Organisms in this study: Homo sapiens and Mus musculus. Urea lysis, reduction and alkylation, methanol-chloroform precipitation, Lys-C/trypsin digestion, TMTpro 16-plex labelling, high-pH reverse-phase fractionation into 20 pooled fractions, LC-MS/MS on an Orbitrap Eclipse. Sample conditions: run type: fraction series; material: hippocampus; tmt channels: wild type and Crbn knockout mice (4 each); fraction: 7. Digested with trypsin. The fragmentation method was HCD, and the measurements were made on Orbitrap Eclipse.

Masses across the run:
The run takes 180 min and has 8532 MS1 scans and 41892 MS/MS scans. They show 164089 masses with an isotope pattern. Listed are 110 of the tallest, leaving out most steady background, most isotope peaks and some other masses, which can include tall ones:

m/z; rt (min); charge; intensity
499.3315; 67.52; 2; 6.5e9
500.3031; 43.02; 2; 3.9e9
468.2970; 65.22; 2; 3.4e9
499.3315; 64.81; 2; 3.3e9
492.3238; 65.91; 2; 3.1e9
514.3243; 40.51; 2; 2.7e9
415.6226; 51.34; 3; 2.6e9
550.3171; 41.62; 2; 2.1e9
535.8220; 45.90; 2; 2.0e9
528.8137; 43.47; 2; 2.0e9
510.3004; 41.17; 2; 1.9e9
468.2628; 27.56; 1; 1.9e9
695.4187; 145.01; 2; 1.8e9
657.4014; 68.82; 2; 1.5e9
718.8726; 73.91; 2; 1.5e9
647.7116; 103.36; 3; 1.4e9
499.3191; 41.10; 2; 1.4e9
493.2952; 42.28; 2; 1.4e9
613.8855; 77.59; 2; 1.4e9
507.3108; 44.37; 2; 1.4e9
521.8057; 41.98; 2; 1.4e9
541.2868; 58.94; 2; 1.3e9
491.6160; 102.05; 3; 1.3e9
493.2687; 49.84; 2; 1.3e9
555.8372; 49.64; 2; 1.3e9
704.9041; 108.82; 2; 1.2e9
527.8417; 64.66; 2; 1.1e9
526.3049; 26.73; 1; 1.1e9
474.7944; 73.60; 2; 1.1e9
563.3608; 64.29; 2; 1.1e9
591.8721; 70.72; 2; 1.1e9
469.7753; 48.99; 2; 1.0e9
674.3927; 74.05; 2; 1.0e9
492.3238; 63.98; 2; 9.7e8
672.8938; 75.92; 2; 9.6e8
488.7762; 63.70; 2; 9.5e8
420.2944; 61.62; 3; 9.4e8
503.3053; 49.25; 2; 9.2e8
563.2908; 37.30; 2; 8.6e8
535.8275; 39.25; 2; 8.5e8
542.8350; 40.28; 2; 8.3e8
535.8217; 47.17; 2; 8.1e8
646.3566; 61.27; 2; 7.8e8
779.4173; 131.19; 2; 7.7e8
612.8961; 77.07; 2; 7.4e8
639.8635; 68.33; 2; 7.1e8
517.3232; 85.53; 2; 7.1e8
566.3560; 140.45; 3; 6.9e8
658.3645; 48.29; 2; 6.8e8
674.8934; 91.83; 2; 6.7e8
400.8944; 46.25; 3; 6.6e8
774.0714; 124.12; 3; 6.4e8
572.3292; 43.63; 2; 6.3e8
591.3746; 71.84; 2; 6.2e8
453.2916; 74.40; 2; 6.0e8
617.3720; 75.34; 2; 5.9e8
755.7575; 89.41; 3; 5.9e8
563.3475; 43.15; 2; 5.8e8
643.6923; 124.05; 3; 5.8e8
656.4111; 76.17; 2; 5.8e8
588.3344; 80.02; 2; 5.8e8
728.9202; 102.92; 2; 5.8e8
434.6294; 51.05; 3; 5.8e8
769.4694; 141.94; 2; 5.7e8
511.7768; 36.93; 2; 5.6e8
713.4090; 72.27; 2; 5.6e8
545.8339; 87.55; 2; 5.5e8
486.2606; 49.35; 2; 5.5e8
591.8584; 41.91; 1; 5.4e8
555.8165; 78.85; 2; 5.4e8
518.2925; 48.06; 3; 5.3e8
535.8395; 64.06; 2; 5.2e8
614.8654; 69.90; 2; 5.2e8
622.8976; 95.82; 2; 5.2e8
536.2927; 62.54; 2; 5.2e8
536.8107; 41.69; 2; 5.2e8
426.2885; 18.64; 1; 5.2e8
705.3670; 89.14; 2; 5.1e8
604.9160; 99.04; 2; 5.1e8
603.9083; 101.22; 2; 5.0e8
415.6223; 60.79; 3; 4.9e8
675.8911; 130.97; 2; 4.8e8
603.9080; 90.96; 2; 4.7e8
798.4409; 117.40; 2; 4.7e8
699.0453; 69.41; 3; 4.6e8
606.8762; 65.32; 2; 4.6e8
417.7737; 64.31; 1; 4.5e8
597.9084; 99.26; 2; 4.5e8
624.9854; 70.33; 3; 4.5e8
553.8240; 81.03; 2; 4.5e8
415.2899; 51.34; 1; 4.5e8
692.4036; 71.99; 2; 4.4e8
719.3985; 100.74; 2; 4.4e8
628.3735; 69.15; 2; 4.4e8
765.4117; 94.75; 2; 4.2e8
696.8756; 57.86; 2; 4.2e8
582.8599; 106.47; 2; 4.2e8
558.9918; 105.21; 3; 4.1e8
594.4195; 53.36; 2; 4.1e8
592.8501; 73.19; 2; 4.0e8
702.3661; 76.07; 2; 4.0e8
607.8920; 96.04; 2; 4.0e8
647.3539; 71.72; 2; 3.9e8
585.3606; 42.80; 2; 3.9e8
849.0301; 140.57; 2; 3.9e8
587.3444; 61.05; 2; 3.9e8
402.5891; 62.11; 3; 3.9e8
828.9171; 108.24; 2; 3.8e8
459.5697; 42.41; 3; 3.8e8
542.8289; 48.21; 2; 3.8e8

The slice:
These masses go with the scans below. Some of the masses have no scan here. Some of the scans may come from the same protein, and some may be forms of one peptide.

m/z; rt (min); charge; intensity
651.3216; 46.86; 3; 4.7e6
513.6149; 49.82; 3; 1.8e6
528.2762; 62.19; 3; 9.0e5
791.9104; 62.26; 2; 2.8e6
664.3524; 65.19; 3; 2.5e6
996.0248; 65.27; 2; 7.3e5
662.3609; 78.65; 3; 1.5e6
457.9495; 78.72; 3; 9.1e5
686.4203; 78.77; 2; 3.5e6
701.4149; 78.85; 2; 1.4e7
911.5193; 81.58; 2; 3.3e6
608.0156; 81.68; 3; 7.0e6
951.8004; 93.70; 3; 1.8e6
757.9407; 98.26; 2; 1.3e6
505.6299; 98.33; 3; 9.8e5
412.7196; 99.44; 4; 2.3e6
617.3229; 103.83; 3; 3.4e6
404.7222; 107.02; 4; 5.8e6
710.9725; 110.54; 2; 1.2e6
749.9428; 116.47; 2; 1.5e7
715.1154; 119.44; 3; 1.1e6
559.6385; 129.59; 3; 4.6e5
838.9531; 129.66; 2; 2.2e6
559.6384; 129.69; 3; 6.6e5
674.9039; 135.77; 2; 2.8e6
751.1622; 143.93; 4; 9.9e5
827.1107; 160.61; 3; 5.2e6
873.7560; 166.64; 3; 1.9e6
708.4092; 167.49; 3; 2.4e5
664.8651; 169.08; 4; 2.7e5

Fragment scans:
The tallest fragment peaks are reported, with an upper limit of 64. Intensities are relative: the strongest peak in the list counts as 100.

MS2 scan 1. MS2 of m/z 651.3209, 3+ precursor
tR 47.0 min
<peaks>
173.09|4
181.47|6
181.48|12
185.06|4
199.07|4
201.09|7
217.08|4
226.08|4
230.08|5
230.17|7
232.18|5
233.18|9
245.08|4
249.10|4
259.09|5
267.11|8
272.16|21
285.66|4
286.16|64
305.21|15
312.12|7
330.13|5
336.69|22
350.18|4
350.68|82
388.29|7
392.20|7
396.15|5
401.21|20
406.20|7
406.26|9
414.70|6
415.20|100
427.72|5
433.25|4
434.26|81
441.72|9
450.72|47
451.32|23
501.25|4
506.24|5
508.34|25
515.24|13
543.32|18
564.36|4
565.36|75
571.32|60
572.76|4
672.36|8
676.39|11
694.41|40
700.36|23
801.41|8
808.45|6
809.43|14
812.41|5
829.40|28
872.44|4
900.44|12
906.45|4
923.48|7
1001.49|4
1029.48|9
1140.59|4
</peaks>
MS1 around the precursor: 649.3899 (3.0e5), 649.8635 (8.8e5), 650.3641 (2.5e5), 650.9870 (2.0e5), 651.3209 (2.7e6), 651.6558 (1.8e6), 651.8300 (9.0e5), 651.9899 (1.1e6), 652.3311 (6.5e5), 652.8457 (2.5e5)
Peak assignments:
y1 451.32
y2 508.34
y3 565.36
y4 694.41
y5 809.43
y6 923.48
b1 434.26
b2 571.32
b2++ 286.16
b3 700.36
b3++ 350.68
b4 829.40
b4++ 415.20
b5 900.44
b5++ 450.72
b6 1029.48
b6++ 515.24
y4-H2O 676.39
y6-NH3 906.45
b4-H2O++ 406.20
b5-H2O++ 441.72
b6-H2O++ 506.24
a1 406.26
a2 543.32
a3 672.36
a4 801.41
a5 872.44
a6 1001.49
internal EA-CO 173.09
internal EA 201.09
internal N[Deamidated]E-CO 217.08
internal NN[Deamidated] 230.08
internal N[Deamidated]E 245.08
internal HE-H2O 249.10
internal EE 259.09
internal HE 267.11
internal EEA-H2O 312.12
internal EEA 330.13
internal HEE 396.15
intact tag 305.21
Hits:
1. [TMTpro]-EHEEAENN[Deamidated]EGGK[TMTpro]: 65%
2. [TMTpro]-EHEEAEN[Deamidated]NEGGK[TMTpro]: 35%
The peaks do not settle the modification site.
From: Solute carrier family 12 member 5 (Slc12a5, Q91V14)

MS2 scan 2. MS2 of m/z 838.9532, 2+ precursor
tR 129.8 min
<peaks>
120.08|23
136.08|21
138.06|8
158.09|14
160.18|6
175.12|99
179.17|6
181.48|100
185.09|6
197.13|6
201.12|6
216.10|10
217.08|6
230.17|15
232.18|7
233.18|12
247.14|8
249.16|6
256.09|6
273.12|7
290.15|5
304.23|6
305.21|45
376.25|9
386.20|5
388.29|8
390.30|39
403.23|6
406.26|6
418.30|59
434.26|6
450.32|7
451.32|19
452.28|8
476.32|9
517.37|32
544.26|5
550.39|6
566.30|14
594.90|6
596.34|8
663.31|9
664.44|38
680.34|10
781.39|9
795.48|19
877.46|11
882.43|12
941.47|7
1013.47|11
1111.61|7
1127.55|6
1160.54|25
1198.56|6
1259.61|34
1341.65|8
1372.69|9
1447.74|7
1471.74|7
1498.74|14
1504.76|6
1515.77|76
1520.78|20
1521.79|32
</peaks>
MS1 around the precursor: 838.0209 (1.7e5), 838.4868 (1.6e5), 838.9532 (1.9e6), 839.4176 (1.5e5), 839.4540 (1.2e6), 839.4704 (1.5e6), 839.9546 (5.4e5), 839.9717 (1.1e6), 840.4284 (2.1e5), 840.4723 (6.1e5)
Peak assignments:
y1 175.12
y2 290.15
y3 403.23
y4 566.30
y5 680.34
y6 781.39
y7 882.43
y8 1013.47
y9 1160.54
y10 1259.61
b1 418.30
b2 517.37
b3 664.44
b4 795.48
b7 1111.61
y1-NH3 158.09
y2-NH3 273.12
y3-NH3 386.20
y5-NH3 663.31
a1 390.30
internal TN 216.10
internal VF 247.14
F immonium 120.08
Y immonium 136.08
intact tag 305.21
Hits:
1. [TMTpro]-IVFMTTNYIDR: 99%
From: Mitochondrial chaperone BCS1 (Bcs1l, Q9CZP5)

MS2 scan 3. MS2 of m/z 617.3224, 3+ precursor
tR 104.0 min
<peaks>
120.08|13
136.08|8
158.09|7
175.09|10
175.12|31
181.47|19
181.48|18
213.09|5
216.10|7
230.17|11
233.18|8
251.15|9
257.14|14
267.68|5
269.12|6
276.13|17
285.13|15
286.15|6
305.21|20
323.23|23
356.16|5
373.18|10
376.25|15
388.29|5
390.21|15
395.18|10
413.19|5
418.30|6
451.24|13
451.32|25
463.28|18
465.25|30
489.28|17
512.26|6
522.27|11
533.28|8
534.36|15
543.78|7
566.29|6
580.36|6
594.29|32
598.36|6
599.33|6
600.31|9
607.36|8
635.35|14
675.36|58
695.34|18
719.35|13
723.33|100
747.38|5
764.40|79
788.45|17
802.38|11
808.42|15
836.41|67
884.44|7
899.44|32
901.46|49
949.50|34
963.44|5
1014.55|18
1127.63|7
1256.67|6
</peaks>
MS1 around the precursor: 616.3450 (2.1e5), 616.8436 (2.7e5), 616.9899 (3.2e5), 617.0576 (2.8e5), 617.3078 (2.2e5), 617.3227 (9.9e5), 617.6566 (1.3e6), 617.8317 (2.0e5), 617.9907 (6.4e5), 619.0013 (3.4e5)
Peak assignments:
y1 175.12
y3 390.21
y4 489.28
y6 764.40
y7 901.46
y7++ 451.24
y8 1014.55
y9 1127.63
y10 1256.67
b1 465.25
b2 594.29
b3 723.33
b4 836.41
b5 949.50
b6++ 543.78
y1-NH3 158.09
y2-NH3 286.15
y3-NH3 373.18
y5-H2O 599.33
y5-NH3 600.31
y6-NH3 747.38
y7-NH3 884.44
a2 566.29
a3 695.34
a4 808.42
internal SQ 216.10
internal LH 251.15
internal HF-CO 257.14
internal FQ 276.13
internal HF 285.13
internal HFQ 413.19
internal HFQV 512.26
F immonium 120.08
intact tag 305.21
Hits:
1. [TMTpro]-C[Carbamidomethyl]EELLHFQVSQR: 99%
From: NF-kappa-B essential modulator (Ikbkg, O88522)

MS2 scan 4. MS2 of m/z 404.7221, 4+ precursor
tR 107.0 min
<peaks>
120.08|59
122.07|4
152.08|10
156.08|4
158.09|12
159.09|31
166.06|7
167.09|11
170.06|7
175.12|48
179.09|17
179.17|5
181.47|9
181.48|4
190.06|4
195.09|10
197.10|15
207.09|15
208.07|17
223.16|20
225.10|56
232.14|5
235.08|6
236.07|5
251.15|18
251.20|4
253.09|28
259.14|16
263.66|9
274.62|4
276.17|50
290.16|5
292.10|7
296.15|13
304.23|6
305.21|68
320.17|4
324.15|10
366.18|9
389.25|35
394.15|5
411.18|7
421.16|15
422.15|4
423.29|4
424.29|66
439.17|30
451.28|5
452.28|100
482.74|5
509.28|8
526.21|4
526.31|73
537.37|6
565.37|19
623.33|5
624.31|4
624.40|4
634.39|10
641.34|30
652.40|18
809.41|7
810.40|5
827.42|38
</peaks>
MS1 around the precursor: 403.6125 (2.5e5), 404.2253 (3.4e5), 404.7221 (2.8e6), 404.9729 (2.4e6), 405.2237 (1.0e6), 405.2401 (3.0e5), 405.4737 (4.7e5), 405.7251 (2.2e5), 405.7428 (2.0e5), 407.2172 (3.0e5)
Peak assignments:
y1 175.12
y2 276.17
y3 389.25
y4 526.31
y4++ 263.66
y5 641.34
y6 827.42
y7++ 482.74
b1 452.28
b2 565.37
b3 652.40
y1-NH3 158.09
y2-NH3 259.14
y4-NH3 509.28
y5-H2O 623.33
y5-NH3 624.31
y6-H2O 809.41
y6-NH3 810.40
b3-H2O 634.39
a1 424.29
a2 537.37
a3 624.40
internal SH-CO 197.10
internal SH-H2O 207.09
internal HI-CO 223.16
internal SH 225.10
internal HI 251.15
internal DH 253.09
internal HW-CO 296.15
internal HW 324.15
internal DHI 366.18
internal SHW 411.18
internal HWD 439.17
internal SHWD 526.21
F immonium 120.08
W immonium 159.09
intact tag 305.21
Hits:
1. [TMTpro]-FLSHWDHITR: 99%
From: Enoyl-CoA hydratase, mitochondrial (Echs1, Q8BH95)

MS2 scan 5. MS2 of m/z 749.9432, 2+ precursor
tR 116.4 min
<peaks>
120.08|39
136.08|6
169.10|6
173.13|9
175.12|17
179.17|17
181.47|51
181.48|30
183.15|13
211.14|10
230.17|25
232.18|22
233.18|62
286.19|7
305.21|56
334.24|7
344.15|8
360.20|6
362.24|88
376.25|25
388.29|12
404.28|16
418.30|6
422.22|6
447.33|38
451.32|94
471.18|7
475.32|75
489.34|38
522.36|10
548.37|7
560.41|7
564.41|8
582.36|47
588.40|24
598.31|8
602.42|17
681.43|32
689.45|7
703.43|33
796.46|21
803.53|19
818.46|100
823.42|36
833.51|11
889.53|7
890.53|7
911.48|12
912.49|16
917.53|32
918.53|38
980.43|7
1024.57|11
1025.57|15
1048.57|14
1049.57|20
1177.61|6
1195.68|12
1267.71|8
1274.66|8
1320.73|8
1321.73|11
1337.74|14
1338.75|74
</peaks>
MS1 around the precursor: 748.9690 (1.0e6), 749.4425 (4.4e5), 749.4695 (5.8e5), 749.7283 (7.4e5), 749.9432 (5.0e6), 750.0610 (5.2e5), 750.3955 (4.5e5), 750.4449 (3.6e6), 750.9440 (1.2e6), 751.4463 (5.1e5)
Peak assignments:
y1 451.32
y2 582.36
y3 681.43
y4 796.46
y5 911.48
y6 1024.57
b1 362.24
b2 475.32
b3 588.40
b4 703.43
b5 818.46
b6 917.53
b7 1048.57
a1 334.24
a2 447.33
a3 560.41
a6 889.53
internal IDD 344.15
intact tag 305.21
a6 isotope 890.53
b6 isotope 918.53
Hits:
1. [TMTpro]-GIIDDVMK[TMTpro]: 99%
From: Centrosomal protein of 76 kDa (Cep76, Q0VEJ0)

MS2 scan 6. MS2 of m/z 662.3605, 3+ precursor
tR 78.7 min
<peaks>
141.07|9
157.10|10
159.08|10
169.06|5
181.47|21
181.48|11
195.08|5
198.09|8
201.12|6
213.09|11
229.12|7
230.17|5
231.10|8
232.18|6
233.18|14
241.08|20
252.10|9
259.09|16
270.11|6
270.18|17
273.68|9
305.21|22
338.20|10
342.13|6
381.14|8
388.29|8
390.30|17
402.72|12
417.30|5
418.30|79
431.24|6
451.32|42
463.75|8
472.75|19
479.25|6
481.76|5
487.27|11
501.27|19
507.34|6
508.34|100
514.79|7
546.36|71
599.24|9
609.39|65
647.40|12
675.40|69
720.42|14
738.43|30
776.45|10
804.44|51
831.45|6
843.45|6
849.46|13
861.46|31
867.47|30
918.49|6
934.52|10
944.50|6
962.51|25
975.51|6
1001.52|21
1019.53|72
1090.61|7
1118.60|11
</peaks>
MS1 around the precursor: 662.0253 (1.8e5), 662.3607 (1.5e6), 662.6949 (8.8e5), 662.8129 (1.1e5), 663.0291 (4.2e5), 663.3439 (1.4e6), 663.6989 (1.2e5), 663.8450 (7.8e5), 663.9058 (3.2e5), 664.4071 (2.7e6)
Peak assignments:
y1 451.32
y2 508.34
y3 609.39
y4 738.43
y5 867.47
b1 418.30
b2 546.36
b3 675.40
b4 804.44
b5 861.46
b6 962.51
b7 1019.53
b8 1118.60
y4-H2O 720.42
y5-H2O 849.46
b5-H2O 843.45
b6-H2O 944.50
b7-H2O 1001.52
a1 390.30
a3 647.40
a4 776.45
a6 934.52
a8 1090.61
internal GT-H2O 141.07
internal GV 157.10
internal GT 159.08
internal VE-CO 201.12
internal ET-H2O 213.09
internal VE 229.12
internal ET 231.10
internal EE-H2O 241.08
internal EE 259.09
intact tag 305.21
Hits:
1. [TMTpro]-IQEEGTGVEETGK[TMTpro]: 99%
From: Alpha-2-macroglobulin-P (A2m, Q6GQT1)

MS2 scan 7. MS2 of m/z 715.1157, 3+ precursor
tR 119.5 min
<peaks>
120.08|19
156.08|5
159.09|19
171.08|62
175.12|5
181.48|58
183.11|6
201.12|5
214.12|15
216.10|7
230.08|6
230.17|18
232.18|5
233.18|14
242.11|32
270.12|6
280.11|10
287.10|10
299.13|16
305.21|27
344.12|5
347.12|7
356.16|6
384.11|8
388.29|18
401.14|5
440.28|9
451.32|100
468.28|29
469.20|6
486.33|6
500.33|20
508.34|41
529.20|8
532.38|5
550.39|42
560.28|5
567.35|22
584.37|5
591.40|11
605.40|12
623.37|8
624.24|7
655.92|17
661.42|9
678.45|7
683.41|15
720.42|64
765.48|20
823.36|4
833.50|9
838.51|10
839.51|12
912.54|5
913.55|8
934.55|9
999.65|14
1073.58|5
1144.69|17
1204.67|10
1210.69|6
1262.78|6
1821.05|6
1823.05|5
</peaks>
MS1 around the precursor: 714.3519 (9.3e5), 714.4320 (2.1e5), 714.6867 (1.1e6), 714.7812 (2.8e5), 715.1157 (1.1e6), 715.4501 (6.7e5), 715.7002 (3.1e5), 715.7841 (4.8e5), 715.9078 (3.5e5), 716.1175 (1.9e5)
Peak assignments:
y1 451.32
y2 508.34
y3 623.37
y4 720.42
y5 833.50
y6 934.55
y8 1144.69
b1 468.28
b2 567.35
b3 999.65
b3++ 500.33
b5++ 605.40
b6++ 655.92
a1 440.28
intact tag 305.21
Hits:
1. [TMTpro]-YVK[TMTpro]PITLPDGK[TMTpro]: 99%
From: Double zinc ribbon and ankyrin repeat-containing protein 1 (Dzank1, Q8C008)

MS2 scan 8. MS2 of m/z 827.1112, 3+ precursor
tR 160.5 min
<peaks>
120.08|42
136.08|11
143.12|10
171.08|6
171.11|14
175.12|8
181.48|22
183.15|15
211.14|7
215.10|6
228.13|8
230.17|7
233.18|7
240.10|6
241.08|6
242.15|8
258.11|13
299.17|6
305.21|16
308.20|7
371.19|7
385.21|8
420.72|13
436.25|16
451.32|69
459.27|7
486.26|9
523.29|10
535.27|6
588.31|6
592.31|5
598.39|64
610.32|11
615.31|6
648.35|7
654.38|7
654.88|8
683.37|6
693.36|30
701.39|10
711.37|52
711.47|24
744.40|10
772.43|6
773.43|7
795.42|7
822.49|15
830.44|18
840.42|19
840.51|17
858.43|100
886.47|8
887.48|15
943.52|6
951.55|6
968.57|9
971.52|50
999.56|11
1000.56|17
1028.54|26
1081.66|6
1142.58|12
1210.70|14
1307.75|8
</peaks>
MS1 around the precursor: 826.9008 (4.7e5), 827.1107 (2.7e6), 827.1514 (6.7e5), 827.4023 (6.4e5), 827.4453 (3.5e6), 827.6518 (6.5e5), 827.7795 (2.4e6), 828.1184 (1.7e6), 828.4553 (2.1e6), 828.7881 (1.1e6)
Peak assignments: none made
Hits: no reliable match

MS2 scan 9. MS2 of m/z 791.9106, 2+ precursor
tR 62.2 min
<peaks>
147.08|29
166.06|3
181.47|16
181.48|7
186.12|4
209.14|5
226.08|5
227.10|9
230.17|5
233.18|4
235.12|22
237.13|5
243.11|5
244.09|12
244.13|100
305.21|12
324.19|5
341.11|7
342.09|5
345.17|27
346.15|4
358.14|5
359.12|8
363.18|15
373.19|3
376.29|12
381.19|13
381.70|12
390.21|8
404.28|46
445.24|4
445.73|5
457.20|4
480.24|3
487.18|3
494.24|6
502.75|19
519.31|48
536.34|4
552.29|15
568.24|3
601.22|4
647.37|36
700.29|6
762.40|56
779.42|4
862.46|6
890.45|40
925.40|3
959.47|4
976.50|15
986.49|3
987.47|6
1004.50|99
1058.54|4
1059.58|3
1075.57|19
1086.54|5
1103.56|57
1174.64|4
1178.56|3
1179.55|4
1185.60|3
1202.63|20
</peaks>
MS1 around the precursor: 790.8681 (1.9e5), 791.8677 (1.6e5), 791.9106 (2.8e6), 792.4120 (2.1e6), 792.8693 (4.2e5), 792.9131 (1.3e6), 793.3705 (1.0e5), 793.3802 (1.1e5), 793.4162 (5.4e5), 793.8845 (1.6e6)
Peak assignments:
y1 147.08
y2 244.13
y3 381.19
y10 1179.55
b1 404.28
b2 519.31
b3 647.37
b4 762.40
b5 890.45
b6 1004.50
b7 1103.56
b8 1202.63
y2-NH3 227.10
y3-H2O 363.18
b6-H2O 986.49
b6-NH3 987.47
b7-NH3 1086.54
b8-NH3 1185.60
a1 376.29
a5 862.46
a6 976.50
a7 1075.57
a8 1174.64
internal VH-CO 209.14
internal HP 235.12
internal VH 237.13
internal QN 243.11
internal DQ 244.09
internal DQN 358.14
internal DQD 359.12
internal DQNV 457.20
internal DQDQ 487.18
intact tag 305.21
Hits:
1. [TMTpro]-VDQDQNVVHPQ: 99%
From: Solute carrier family 12 member 5 (Slc12a5, Q91V14)

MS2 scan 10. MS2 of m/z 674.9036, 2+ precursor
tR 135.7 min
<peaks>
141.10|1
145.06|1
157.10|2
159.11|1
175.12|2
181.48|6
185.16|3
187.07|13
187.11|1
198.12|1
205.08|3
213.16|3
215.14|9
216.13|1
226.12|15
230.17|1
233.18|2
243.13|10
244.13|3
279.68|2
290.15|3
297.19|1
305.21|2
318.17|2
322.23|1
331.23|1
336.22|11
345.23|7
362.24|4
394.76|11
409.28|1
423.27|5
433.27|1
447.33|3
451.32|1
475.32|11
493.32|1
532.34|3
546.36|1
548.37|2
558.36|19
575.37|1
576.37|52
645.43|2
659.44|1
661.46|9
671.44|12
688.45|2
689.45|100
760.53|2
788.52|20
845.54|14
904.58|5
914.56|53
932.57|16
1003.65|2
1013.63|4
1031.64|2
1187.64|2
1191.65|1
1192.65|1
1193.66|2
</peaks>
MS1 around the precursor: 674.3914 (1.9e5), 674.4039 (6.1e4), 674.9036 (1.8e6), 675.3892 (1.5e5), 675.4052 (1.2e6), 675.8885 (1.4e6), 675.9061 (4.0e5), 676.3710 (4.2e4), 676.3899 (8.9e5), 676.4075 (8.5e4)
Peak assignments:
y2 205.08
y3 318.17
b1 362.24
b2 475.32
b3 576.37
b4 689.45
b5 788.52
b6 845.54
b7 932.57
b8 1031.64
y2-H2O 187.07
b3-H2O 558.36
b4-H2O 671.44
b7-H2O 914.56
b8-H2O 1013.63
a2 447.33
a3 548.37
a4 661.46
a5 760.53
a7 904.58
a8 1003.65
internal GS 145.06
internal VG 157.10
internal SV-CO 159.11
internal IV-CO 185.16
internal SV 187.11
internal IV 213.16
internal LT 215.14
internal VGS-H2O 226.12
internal LE 243.13
internal VGS 244.13
intact tag 305.21
Hits:
1. [TMTpro]-GLTIVGSVLEG: 99%
From: Solute carrier family 12 member 5 (Slc12a5, Q91V14) (or a close relative)

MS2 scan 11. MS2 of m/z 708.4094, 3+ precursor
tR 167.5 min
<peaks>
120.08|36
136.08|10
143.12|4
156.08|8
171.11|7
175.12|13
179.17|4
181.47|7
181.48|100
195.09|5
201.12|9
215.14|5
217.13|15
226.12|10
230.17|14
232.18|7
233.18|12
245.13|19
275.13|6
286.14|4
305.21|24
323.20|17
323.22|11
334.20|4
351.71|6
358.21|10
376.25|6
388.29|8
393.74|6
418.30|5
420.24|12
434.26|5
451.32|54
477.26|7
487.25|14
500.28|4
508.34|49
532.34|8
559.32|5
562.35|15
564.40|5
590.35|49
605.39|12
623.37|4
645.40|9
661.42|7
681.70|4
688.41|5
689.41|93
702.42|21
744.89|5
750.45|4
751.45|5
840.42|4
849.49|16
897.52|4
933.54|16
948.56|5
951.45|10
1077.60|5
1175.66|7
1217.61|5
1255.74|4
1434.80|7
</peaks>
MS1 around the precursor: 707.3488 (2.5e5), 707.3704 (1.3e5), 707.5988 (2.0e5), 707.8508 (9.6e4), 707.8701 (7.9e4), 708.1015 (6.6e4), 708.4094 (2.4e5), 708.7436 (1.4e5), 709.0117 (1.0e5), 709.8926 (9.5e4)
Peak assignments:
y1 451.32
y2 508.34
y3 645.40
y3++ 323.20
y4 702.42
y4++ 351.71
y5 849.49
y6 948.56
y7 1077.60
y10 1434.80
b1 420.24
b2 477.26
b3 590.35
b4 689.41
b6 933.54
b8 1175.66
a3 562.35
a4 661.42
internal GI-CO 143.12
internal GI 171.11
internal GH 195.09
internal PF-CO 217.13
internal PF 245.13
internal PFL 358.21
internal PFLQ[Deamidated] 487.25
F immonium 120.08
intact tag 305.21
Hits:
1. [TMTpro]-DGIVPFLQ[Deamidated]VFGHGK[TMTpro]: 99%
From: Solute carrier family 12 member 5 (Slc12a5, Q91V14) (or a close relative)

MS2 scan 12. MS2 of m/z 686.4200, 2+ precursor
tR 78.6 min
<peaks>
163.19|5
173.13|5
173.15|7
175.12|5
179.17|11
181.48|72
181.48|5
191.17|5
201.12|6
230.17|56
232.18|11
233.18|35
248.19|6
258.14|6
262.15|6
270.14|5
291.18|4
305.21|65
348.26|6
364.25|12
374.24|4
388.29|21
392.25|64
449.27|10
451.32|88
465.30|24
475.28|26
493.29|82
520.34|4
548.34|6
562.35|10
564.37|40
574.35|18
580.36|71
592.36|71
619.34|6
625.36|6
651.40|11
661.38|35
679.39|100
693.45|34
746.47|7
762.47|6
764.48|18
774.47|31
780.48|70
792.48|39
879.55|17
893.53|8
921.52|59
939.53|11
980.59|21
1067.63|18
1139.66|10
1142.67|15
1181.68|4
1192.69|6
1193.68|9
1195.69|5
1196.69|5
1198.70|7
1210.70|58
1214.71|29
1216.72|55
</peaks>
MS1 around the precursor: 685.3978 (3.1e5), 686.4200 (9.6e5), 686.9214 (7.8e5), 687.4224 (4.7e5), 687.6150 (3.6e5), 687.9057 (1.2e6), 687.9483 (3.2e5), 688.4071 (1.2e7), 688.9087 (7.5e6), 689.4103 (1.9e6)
Peak assignments:
y1 451.32
y2 580.36
y3 693.45
y4 780.48
y5 879.55
y6 980.59
b1 392.25
b2 493.29
b3 592.36
b4 679.39
b5 792.48
b6 921.52
y2-H2O 562.35
y4-H2O 762.47
b2-H2O 475.28
b3-H2O 574.35
b4-H2O 661.38
b5-H2O 774.47
a1 364.25
a2 465.30
a3 564.37
a4 651.40
a5 764.48
a6 893.53
internal TV-CO 173.13
internal TV 201.12
intact tag 305.21
Hits:
1. [TMTpro]-STVSIEK[TMTpro]: 99%
From: Protein FAM185A (Fam185a, Q7TPD2)

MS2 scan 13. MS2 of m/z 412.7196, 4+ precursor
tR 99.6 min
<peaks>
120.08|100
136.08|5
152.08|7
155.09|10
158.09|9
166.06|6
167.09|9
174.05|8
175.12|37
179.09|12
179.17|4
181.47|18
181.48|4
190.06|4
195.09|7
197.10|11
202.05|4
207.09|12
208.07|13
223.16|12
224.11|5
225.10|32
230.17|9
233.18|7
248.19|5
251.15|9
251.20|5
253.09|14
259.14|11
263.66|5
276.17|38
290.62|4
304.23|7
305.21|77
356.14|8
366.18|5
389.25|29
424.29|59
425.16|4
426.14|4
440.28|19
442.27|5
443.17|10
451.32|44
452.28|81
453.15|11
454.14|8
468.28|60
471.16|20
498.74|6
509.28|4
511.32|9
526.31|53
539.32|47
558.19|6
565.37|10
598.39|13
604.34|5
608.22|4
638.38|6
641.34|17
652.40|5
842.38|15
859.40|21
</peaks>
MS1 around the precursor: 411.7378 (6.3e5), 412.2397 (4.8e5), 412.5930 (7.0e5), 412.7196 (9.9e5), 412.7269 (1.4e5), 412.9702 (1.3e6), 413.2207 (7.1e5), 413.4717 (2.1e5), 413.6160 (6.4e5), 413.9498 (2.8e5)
Against scan 4, the neutral mass is about 31.99 Da heavier. Recurring here: that scan's b2, b3, y1, y2, y3, y4, y4++ and y5. Shifted by that mass, divided by the ion's charge: scan 4's y6 to 859.40, y7++ to 498.74.
Peak assignments:
y1 175.12
y2 276.17
y3 389.25
y4 526.31
y4++ 263.66
y5 641.34
y6 859.40
y7++ 498.74
b1 452.28
b2 565.37
b3 652.40
y1-NH3 158.09
y2-NH3 259.14
y4-NH3 509.28
y6-NH3 842.38
a1 424.29
internal SH-CO 197.10
internal SH-H2O 207.09
internal HI-CO 223.16
internal SH 225.10
internal HI 251.15
internal DH 253.09
internal HW[Dioxidation] 356.14
internal DHI 366.18
internal SHW[Dioxidation]-H2O 425.16
internal SHW[Dioxidation] 443.17
internal HW[Dioxidation]D 471.16
internal SHW[Dioxidation]D 558.19
internal HW[Dioxidation]DH 608.22
F immonium 120.08
intact tag 305.21
Hits:
1. [TMTpro]-FLSHW[Dioxidation]DHITR: 90%
From: Enoyl-CoA hydratase, mitochondrial (Echs1, Q8BH95)

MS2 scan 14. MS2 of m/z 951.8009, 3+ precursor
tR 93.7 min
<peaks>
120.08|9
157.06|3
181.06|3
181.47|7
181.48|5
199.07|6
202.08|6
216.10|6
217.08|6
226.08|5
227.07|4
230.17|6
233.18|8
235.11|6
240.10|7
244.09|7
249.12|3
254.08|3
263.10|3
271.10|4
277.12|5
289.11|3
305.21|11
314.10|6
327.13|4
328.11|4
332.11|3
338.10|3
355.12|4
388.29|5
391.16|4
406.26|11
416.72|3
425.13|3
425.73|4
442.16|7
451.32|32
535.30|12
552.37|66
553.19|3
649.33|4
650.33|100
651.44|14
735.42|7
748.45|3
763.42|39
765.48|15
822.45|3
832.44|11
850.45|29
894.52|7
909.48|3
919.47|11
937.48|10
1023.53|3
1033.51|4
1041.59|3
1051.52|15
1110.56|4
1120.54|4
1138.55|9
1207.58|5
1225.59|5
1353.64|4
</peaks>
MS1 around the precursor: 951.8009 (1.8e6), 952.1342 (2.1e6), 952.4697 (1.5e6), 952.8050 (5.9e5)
Peak assignments:
y1 451.32
y2 552.37
y3 651.44
y4 765.48
y5 894.52
y6 1041.59
b1 406.26
b2 535.30
b3 650.33
b4 763.42
b5 850.45
b6 937.48
b7 1051.52
b8 1138.55
b9 1225.59
b10 1353.64
y4-NH3 748.45
b5-H2O 832.44
b6-H2O 919.47
b7-H2O 1033.51
b8-H2O 1120.54
b9-H2O 1207.58
a4 735.42
a5 822.45
a6 909.48
a7 1023.53
a8 1110.56
internal DT-H2O 199.07
internal SN 202.08
internal SQ 216.10
internal DT 217.08
internal DF-CO 235.11
internal QD 244.09
internal FE-CO 249.12
internal DF 263.10
internal SSN-H2O 271.10
internal FE 277.12
internal SSN 289.11
internal DTD-H2O 314.10
internal DTD 332.11
internal FEN 391.16
F immonium 120.08
intact tag 305.21
Hits:
1. [TMTpro]-TEDISSNSSQQDTDFENVTK[TMTpro]: 99%
From: Biorientation of chromosomes in cell division protein 1-like 1 (Bod1l, E9Q6J5)

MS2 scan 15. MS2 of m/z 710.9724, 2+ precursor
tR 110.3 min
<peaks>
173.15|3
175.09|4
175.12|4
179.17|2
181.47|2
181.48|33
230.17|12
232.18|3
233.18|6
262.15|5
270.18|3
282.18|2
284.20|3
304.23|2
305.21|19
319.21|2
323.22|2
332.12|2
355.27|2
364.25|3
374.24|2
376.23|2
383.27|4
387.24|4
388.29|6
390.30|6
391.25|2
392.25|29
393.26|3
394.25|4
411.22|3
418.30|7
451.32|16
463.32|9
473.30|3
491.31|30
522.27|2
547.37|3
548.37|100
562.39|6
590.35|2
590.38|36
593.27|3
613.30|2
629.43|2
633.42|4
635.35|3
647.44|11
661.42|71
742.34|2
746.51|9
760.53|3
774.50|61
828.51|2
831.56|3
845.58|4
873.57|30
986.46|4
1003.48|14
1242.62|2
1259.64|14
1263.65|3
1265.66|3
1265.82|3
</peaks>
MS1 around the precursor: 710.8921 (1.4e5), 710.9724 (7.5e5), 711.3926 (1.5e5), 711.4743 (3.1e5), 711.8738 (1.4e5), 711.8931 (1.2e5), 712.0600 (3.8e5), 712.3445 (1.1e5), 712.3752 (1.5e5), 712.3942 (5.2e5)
Peak assignments:
y1 451.32
y2 548.37
y3 647.44
y4 760.53
y5 831.56
b1 392.25
b2 491.31
b3 590.38
b4 661.42
b5 774.50
b6 873.57
y3-H2O 629.43
b2-H2O 473.30
a1 364.25
a2 463.32
a3 562.39
a4 633.42
a5 746.51
a6 845.58
internal VVA 270.18
internal VAL 284.20
internal VVAL 383.27
intact tag 305.21
Hits:
1. [TMTpro]-SVVALVPK[TMTpro]: 99%
From: Plexin-A2 (Plxna2, P70207)

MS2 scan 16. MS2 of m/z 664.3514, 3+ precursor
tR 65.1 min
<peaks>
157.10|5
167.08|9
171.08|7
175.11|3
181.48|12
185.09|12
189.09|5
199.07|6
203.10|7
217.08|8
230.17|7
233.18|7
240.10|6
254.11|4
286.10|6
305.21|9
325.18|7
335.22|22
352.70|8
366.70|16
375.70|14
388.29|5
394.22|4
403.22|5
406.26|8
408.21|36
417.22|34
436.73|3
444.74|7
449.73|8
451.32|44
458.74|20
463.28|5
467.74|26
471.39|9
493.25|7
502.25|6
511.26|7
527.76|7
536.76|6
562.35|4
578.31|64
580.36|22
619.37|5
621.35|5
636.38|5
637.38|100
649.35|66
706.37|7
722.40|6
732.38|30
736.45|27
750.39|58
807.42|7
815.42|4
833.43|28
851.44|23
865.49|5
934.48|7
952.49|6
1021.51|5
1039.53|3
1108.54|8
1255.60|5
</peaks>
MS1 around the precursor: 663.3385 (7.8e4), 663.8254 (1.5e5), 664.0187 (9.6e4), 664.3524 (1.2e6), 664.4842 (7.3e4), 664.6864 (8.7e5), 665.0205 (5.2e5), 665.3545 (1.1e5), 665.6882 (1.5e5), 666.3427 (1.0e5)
Peak assignments:
y1 451.32
y2 580.36
y3 637.38
y4 736.45
y5 865.49
b1 406.26
b2 463.28
b3 578.31
b4 649.35
b5 750.39
b6 851.44
b7 952.49
b8 1039.53
b10 1255.60
y2-H2O 562.35
y3-H2O 619.37
b5-H2O 732.38
b6-H2O 833.43
b7-H2O 934.48
b8-H2O 1021.51
b9-H2O 1108.54
a4 621.35
a5 722.40
internal VG 157.10
internal TS-H2O 171.08
internal TT-CO 175.11
internal TT-H2O 185.09
internal TS 189.09
internal SE-H2O 199.07
internal TT 203.10
internal SE 217.08
intact tag 305.21
Hits:
1. [TMTpro]-TGDATTTSSEVGEK[TMTpro]: 99%
From: Biorientation of chromosomes in cell division protein 1-like 1 (Bod1l, E9Q6J5)

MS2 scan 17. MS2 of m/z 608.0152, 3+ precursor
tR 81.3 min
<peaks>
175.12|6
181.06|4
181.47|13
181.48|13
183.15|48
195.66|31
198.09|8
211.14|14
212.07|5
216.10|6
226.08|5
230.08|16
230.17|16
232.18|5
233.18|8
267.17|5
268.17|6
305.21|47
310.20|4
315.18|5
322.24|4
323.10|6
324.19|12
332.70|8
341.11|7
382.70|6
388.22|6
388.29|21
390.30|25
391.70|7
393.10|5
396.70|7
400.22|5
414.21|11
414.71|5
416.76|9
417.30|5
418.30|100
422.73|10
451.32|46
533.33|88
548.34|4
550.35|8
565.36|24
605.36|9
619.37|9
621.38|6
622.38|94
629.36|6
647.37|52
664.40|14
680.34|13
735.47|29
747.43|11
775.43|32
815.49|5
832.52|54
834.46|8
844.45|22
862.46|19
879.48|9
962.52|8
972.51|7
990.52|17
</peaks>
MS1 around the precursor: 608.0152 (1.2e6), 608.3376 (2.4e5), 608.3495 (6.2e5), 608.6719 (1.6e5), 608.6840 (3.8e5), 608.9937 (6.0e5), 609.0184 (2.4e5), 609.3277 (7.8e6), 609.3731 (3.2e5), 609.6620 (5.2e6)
Peak assignments:
y1 451.32
y2 565.36
y3 622.38
y4 735.47
y5 832.52
y5++ 416.76
b1 418.30
b2 533.33
b3 647.37
b4 775.43
b5 862.46
b6 990.52
y2-NH3 548.34
y3-NH3 605.36
y5-NH3 815.49
b3-H2O 629.36
b5-H2O 844.45
b6-H2O 972.51
a1 390.30
a3 619.37
a4 747.43
a5 834.46
a6 962.52
internal PL-CO 183.15
internal QS-H2O 198.09
internal PL 211.14
internal QS 216.10
internal DN 230.08
internal PLG 268.17
intact tag 305.21
Hits:
1. [TMTpro]-IDNQSQPLGNK[TMTpro]: 99%
From: Tropomodulin-1 (Tmod1, P49813)

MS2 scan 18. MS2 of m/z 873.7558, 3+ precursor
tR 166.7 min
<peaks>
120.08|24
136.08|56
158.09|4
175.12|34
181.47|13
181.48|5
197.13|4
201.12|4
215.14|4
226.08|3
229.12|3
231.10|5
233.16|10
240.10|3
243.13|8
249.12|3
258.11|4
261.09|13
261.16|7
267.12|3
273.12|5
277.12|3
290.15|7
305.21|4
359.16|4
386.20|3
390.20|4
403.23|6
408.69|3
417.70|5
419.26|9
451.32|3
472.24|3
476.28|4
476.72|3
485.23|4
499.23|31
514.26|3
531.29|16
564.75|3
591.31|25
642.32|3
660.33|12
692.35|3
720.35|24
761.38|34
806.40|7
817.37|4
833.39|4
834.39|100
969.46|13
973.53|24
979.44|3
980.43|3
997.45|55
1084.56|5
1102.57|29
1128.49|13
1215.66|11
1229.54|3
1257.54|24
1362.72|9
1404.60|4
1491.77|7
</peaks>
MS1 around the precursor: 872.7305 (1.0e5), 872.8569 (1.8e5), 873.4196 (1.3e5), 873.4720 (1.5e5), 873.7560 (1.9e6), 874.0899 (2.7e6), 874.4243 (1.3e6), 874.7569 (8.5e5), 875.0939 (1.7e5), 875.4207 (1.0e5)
Peak assignments:
y1 175.12
y2 290.15
y3 403.23
y4 531.29
y5 660.33
y6 761.38
y8 973.53
y9 1102.57
y10 1215.66
y11 1362.72
y12 1491.77
b1 419.26
b2 476.28
b3 591.31
b4 720.35
b5 834.39
b6 997.45
b7 1128.49
b8 1257.54
b9 1404.60
y1-NH3 158.09
y2-NH3 273.12
y3-NH3 386.20
y4-NH3 514.26
y5-H2O 642.32
y9-H2O 1084.56
b5-NH3 817.37
b6-H2O 979.44
b6-NH3 980.43
a4 692.35
a5 806.40
a6 969.46
a8 1229.54
internal LT-H2O 197.13
internal EV-CO 201.12
internal LT 215.14
internal EV 229.12
internal TE 231.10
internal FL-CO 233.16
internal EQ-H2O 240.10
internal LE 243.13
internal EF-CO 249.12
internal EQ 258.11
internal ME 261.09
internal FL 261.16
internal EF 277.12
internal TEQ 359.16
internal EFL 390.20
internal LTEQ 472.24
F immonium 120.08
Y immonium 136.08
intact tag 305.21
Hits:
1. [TMTpro]-NGDENYMEFLEVLTEQLDR: 99%
From: Solute carrier family 12 member 5 (Slc12a5, Q91V14)

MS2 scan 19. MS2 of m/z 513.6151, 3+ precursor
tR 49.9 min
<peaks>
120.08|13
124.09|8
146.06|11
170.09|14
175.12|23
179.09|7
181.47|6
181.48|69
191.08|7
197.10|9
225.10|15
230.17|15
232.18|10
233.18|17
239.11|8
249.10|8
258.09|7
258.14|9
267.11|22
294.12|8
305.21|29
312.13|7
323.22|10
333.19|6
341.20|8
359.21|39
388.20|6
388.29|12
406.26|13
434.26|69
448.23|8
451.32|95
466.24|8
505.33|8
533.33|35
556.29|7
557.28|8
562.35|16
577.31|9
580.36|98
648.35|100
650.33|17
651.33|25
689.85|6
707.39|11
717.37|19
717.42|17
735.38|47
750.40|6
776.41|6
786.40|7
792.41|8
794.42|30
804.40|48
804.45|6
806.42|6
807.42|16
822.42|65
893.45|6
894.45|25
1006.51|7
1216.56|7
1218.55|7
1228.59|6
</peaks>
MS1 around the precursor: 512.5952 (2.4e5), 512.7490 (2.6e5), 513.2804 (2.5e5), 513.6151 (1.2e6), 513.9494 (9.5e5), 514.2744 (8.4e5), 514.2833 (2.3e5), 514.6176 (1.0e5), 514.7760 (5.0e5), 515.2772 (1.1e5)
Peak assignments:
y1 451.32
y2 580.36
y3 717.42
y3++ 359.21
y4 804.45
y6 1006.51
b1 434.26
b2 533.33
b3 648.35
b4 735.38
b5 822.42
y2-H2O 562.35
b4-H2O 717.37
b5-H2O 804.40
a1 406.26
a2 505.33
a4 707.39
a5 794.42
internal SH-CO 197.10
internal SH 225.10
internal HE-CO 239.11
internal HE-H2O 249.10
internal HE 267.11
internal SSH-H2O 294.12
internal SSH 312.13
intact tag 305.21
Hits:
1. [TMTpro]-EVDSSHEK[TMTpro]: 99%
From: Biorientation of chromosomes in cell division protein 1-like 1 (Bod1l, E9Q6J5) (or a close relative)

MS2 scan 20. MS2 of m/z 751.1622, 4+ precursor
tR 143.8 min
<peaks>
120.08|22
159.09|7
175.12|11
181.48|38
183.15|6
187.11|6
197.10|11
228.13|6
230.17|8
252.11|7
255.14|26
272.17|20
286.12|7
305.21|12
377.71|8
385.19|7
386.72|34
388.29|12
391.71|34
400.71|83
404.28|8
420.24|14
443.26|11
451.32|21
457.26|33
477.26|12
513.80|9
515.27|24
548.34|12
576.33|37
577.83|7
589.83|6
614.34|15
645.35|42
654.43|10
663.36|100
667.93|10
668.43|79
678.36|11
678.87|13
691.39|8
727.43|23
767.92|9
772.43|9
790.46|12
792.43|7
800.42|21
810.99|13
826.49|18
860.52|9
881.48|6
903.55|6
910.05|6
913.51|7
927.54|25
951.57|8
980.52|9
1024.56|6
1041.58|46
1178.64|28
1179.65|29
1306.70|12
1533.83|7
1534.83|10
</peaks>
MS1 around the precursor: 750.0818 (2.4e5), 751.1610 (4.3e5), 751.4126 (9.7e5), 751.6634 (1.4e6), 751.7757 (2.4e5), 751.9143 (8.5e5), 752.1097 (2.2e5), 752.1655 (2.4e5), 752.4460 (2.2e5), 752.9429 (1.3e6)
Peak assignments:
y1 175.12
y2 272.17
y4 515.27
y5 614.34
y6 727.43
y7 826.49
y8 927.54
y9 1041.58
y10 1178.64
y10++ 589.83
y11 1306.70
y14 1533.83
b1 420.24
b2 477.26
b3 576.33
b4 663.36
b5 800.42
b5++ 400.71
b6 913.51
b6++ 457.26
b7++ 513.80
b8++ 577.83
b11++ 678.36
y2-NH3 255.14
y9-NH3 1024.56
b4-H2O 645.35
b5-H2O++ 391.71
a3 548.34
a5 772.43
internal VS 187.11
internal GGL 228.13
internal HN 252.11
W immonium 159.09
intact tag 305.21
b11++ isotope 678.87
y10 isotope 1179.65
y14 isotope 1534.83
Hits:
1. [TMTpro]-DGVSHLIQSGGLGGLQHNTVLVGWPR: 99%
From: Solute carrier family 12 member 5 (Slc12a5, Q91V14)

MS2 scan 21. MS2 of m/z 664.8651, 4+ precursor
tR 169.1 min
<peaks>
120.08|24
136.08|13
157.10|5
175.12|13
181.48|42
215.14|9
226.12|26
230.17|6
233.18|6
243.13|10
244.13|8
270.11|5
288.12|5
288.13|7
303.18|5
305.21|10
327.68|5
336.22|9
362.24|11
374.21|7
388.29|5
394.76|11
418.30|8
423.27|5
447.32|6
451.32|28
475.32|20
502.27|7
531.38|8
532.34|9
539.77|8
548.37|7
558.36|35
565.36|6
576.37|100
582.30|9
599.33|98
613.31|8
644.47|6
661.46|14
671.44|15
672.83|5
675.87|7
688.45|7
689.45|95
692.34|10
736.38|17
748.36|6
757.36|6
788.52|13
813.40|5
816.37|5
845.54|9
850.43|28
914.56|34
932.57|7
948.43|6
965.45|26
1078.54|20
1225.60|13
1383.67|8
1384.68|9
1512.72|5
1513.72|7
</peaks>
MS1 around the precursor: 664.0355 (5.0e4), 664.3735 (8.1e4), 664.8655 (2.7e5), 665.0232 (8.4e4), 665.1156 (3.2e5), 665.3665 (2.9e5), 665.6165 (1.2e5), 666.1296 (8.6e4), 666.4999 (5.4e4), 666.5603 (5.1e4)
Relative to scan 10, the neutral mass is about 1307.64 Da heavier. Recurring here: that scan's b1, b2, b3, b4, b5, b6 and b7. Moved by the same mass: scan 10's y2 to 1512.72 (y13 here).
Peak assignments:
y1 175.12
y2 303.18
y3 374.21
y4 502.27
y5 599.33
y6 736.38
y7 850.43
y8 965.45
y9 1078.54
y9++ 539.77
y10 1225.60
y10++ 613.31
y12 1383.67
y12++ 692.34
y13 1512.72
y14++ 813.40
b1 362.24
b2 475.32
b3 576.37
b4 689.45
b5 788.52
b6 845.54
b7 932.57
y5-NH3 582.30
y8-NH3 948.43
y13-NH3++ 748.36
b3-H2O 558.36
b4-H2O 671.44
b7-H2O 914.56
a2 447.32
a3 548.37
a4 661.46
internal VG 157.10
internal LT 215.14
internal PQ 226.12
internal LE 243.13
internal VGS 244.13
internal EGT-H2O 270.11
internal EGT 288.12
F immonium 120.08
intact tag 305.21
y12 isotope 1384.68
y13 isotope 1513.72
Hits:
1. [TMTpro]-GLTIVGSVLEGTFLDNHPQAQR: 99%
From: Solute carrier family 12 member 5 (Slc12a5, Q91V14)

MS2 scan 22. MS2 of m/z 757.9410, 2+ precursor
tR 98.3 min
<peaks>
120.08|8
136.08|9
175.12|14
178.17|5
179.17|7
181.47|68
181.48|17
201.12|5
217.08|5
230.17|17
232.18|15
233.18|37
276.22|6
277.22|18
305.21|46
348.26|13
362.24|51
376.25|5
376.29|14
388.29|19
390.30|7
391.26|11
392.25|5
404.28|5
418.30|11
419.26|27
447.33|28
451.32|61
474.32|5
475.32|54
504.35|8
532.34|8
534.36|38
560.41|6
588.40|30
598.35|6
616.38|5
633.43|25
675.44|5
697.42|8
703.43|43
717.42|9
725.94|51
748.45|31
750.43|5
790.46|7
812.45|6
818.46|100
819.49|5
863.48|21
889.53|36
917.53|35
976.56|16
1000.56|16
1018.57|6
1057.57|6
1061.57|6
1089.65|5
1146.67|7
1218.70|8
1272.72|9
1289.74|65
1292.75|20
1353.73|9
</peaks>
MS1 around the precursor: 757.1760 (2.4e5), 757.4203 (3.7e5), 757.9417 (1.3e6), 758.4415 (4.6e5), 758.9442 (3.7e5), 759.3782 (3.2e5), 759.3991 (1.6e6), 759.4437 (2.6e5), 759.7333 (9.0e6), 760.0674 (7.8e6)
Relative to scan 5, this peptide measures about 16.00 Da heavier. Recurring here: scan 5's b1, b2, b3, b4, b5, b6 and y1. Moved by the same mass: scan 5's y2 to 598.35, y3 to 697.42, y4 to 812.45.
Peak assignments:
y1 451.32
y2 598.35
y3 697.42
y4 812.45
b1 362.24
b2 475.32
b3 588.40
b4 703.43
b5 818.46
b6 917.53
y2-CH4SO 534.36
y3-CH4SO 633.43
y4-CH4SO 748.45
y5-CH4SO 863.48
y6-CH4SO 976.56
y7-CH4SO 1089.65
b7-CH4SO 1000.56
a2 447.33
a3 560.41
a4 675.44
a5 790.46
a6 889.53
precursor-CH4SO++ 725.94
intact tag 305.21
Hits:
1. [TMTpro]-GIIDDVM[Oxidation]K[TMTpro]: 99%
From: Centrosomal protein of 76 kDa (Cep76, Q0VEJ0)

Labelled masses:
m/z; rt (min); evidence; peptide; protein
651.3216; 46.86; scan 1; [TMTpro]-EHEEAENN[Deamidated]EGGK[TMTpro] (site uncertain); Slc12a5
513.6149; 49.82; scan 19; [TMTpro]-EVDSSHEK[TMTpro]; Bod1l (or a close relative)
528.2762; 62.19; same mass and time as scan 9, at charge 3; [TMTpro]-VDQDQNVVHPQ; Slc12a5
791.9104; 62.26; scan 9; [TMTpro]-VDQDQNVVHPQ; Slc12a5
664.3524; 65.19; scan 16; [TMTpro]-TGDATTTSSEVGEK[TMTpro]; Bod1l
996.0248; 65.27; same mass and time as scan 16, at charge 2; [TMTpro]-TGDATTTSSEVGEK[TMTpro]; Bod1l
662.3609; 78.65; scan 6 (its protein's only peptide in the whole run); [TMTpro]-IQEEGTGVEETGK[TMTpro]; A2m (rests on one peptide)
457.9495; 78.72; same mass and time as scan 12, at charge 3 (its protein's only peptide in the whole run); [TMTpro]-STVSIEK[TMTpro]; Fam185a (rests on one peptide)
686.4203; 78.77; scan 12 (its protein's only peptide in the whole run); [TMTpro]-STVSIEK[TMTpro]; Fam185a (rests on one peptide)
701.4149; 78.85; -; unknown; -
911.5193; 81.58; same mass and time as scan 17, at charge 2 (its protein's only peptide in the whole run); [TMTpro]-IDNQSQPLGNK[TMTpro]; Tmod1 (rests on one peptide)
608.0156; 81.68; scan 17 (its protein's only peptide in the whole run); [TMTpro]-IDNQSQPLGNK[TMTpro]; Tmod1 (rests on one peptide)
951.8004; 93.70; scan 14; [TMTpro]-TEDISSNSSQQDTDFENVTK[TMTpro]; Bod1l
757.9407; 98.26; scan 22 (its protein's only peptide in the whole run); [TMTpro]-GIIDDVM[Oxidation]K[TMTpro]; Cep76 (rests on one peptide)
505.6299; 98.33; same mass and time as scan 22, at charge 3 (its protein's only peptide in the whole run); [TMTpro]-GIIDDVM[Oxidation]K[TMTpro]; Cep76 (rests on one peptide)
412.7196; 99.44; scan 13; [TMTpro]-FLSHW[Dioxidation]DHITR; Echs1
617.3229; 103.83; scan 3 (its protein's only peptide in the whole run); [TMTpro]-C[Carbamidomethyl]EELLHFQVSQR; Ikbkg (rests on one peptide)
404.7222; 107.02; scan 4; [TMTpro]-FLSHWDHITR; Echs1
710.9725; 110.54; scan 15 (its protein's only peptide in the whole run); [TMTpro]-SVVALVPK[TMTpro]; Plxna2 (rests on one peptide)
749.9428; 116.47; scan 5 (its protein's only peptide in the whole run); [TMTpro]-GIIDDVMK[TMTpro]; Cep76 (rests on one peptide)
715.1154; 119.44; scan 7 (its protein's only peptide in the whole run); [TMTpro]-YVK[TMTpro]PITLPDGK[TMTpro]; Dzank1 (rests on one peptide)
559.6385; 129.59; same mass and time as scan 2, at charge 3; [TMTpro]-IVFMTTNYIDR; Bcs1l
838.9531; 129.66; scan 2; [TMTpro]-IVFMTTNYIDR; Bcs1l
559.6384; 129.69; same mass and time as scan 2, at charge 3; [TMTpro]-IVFMTTNYIDR; Bcs1l
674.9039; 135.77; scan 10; [TMTpro]-GLTIVGSVLEG; Slc12a5 (or a close relative)
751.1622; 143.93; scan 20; [TMTpro]-DGVSHLIQSGGLGGLQHNTVLVGWPR; Slc12a5
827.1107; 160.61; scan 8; unknown; -
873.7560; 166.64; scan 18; [TMTpro]-NGDENYMEFLEVLTEQLDR; Slc12a5
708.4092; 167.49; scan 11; [TMTpro]-DGIVPFLQ[Deamidated]VFGHGK[TMTpro]; Slc12a5 (or a close relative)
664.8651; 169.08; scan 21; [TMTpro]-GLTIVGSVLEGTFLDNHPQAQR; Slc12a5

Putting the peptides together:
- Scans 1, 9, 10, 11, 18, 20 and 21: 7 peptides of Solute carrier family 12 member 5 (Slc12a5, Q91V14). These scans cover residues 100-111, 539-552, 703-713, 726-747, 775-800 and 1104-1122 of its 1138 residues. 2 of the peptides could also come from a close relative.
- Scans 14, 16 and 19: 3 peptides of Biorientation of chromosomes in cell division protein 1-like 1 (Bod1l, E9Q6J5). These scans cover residues 1041-1048, 1130-1149 and 1514-1527 of its 3032 residues. 1 of the peptides could also come from a close relative.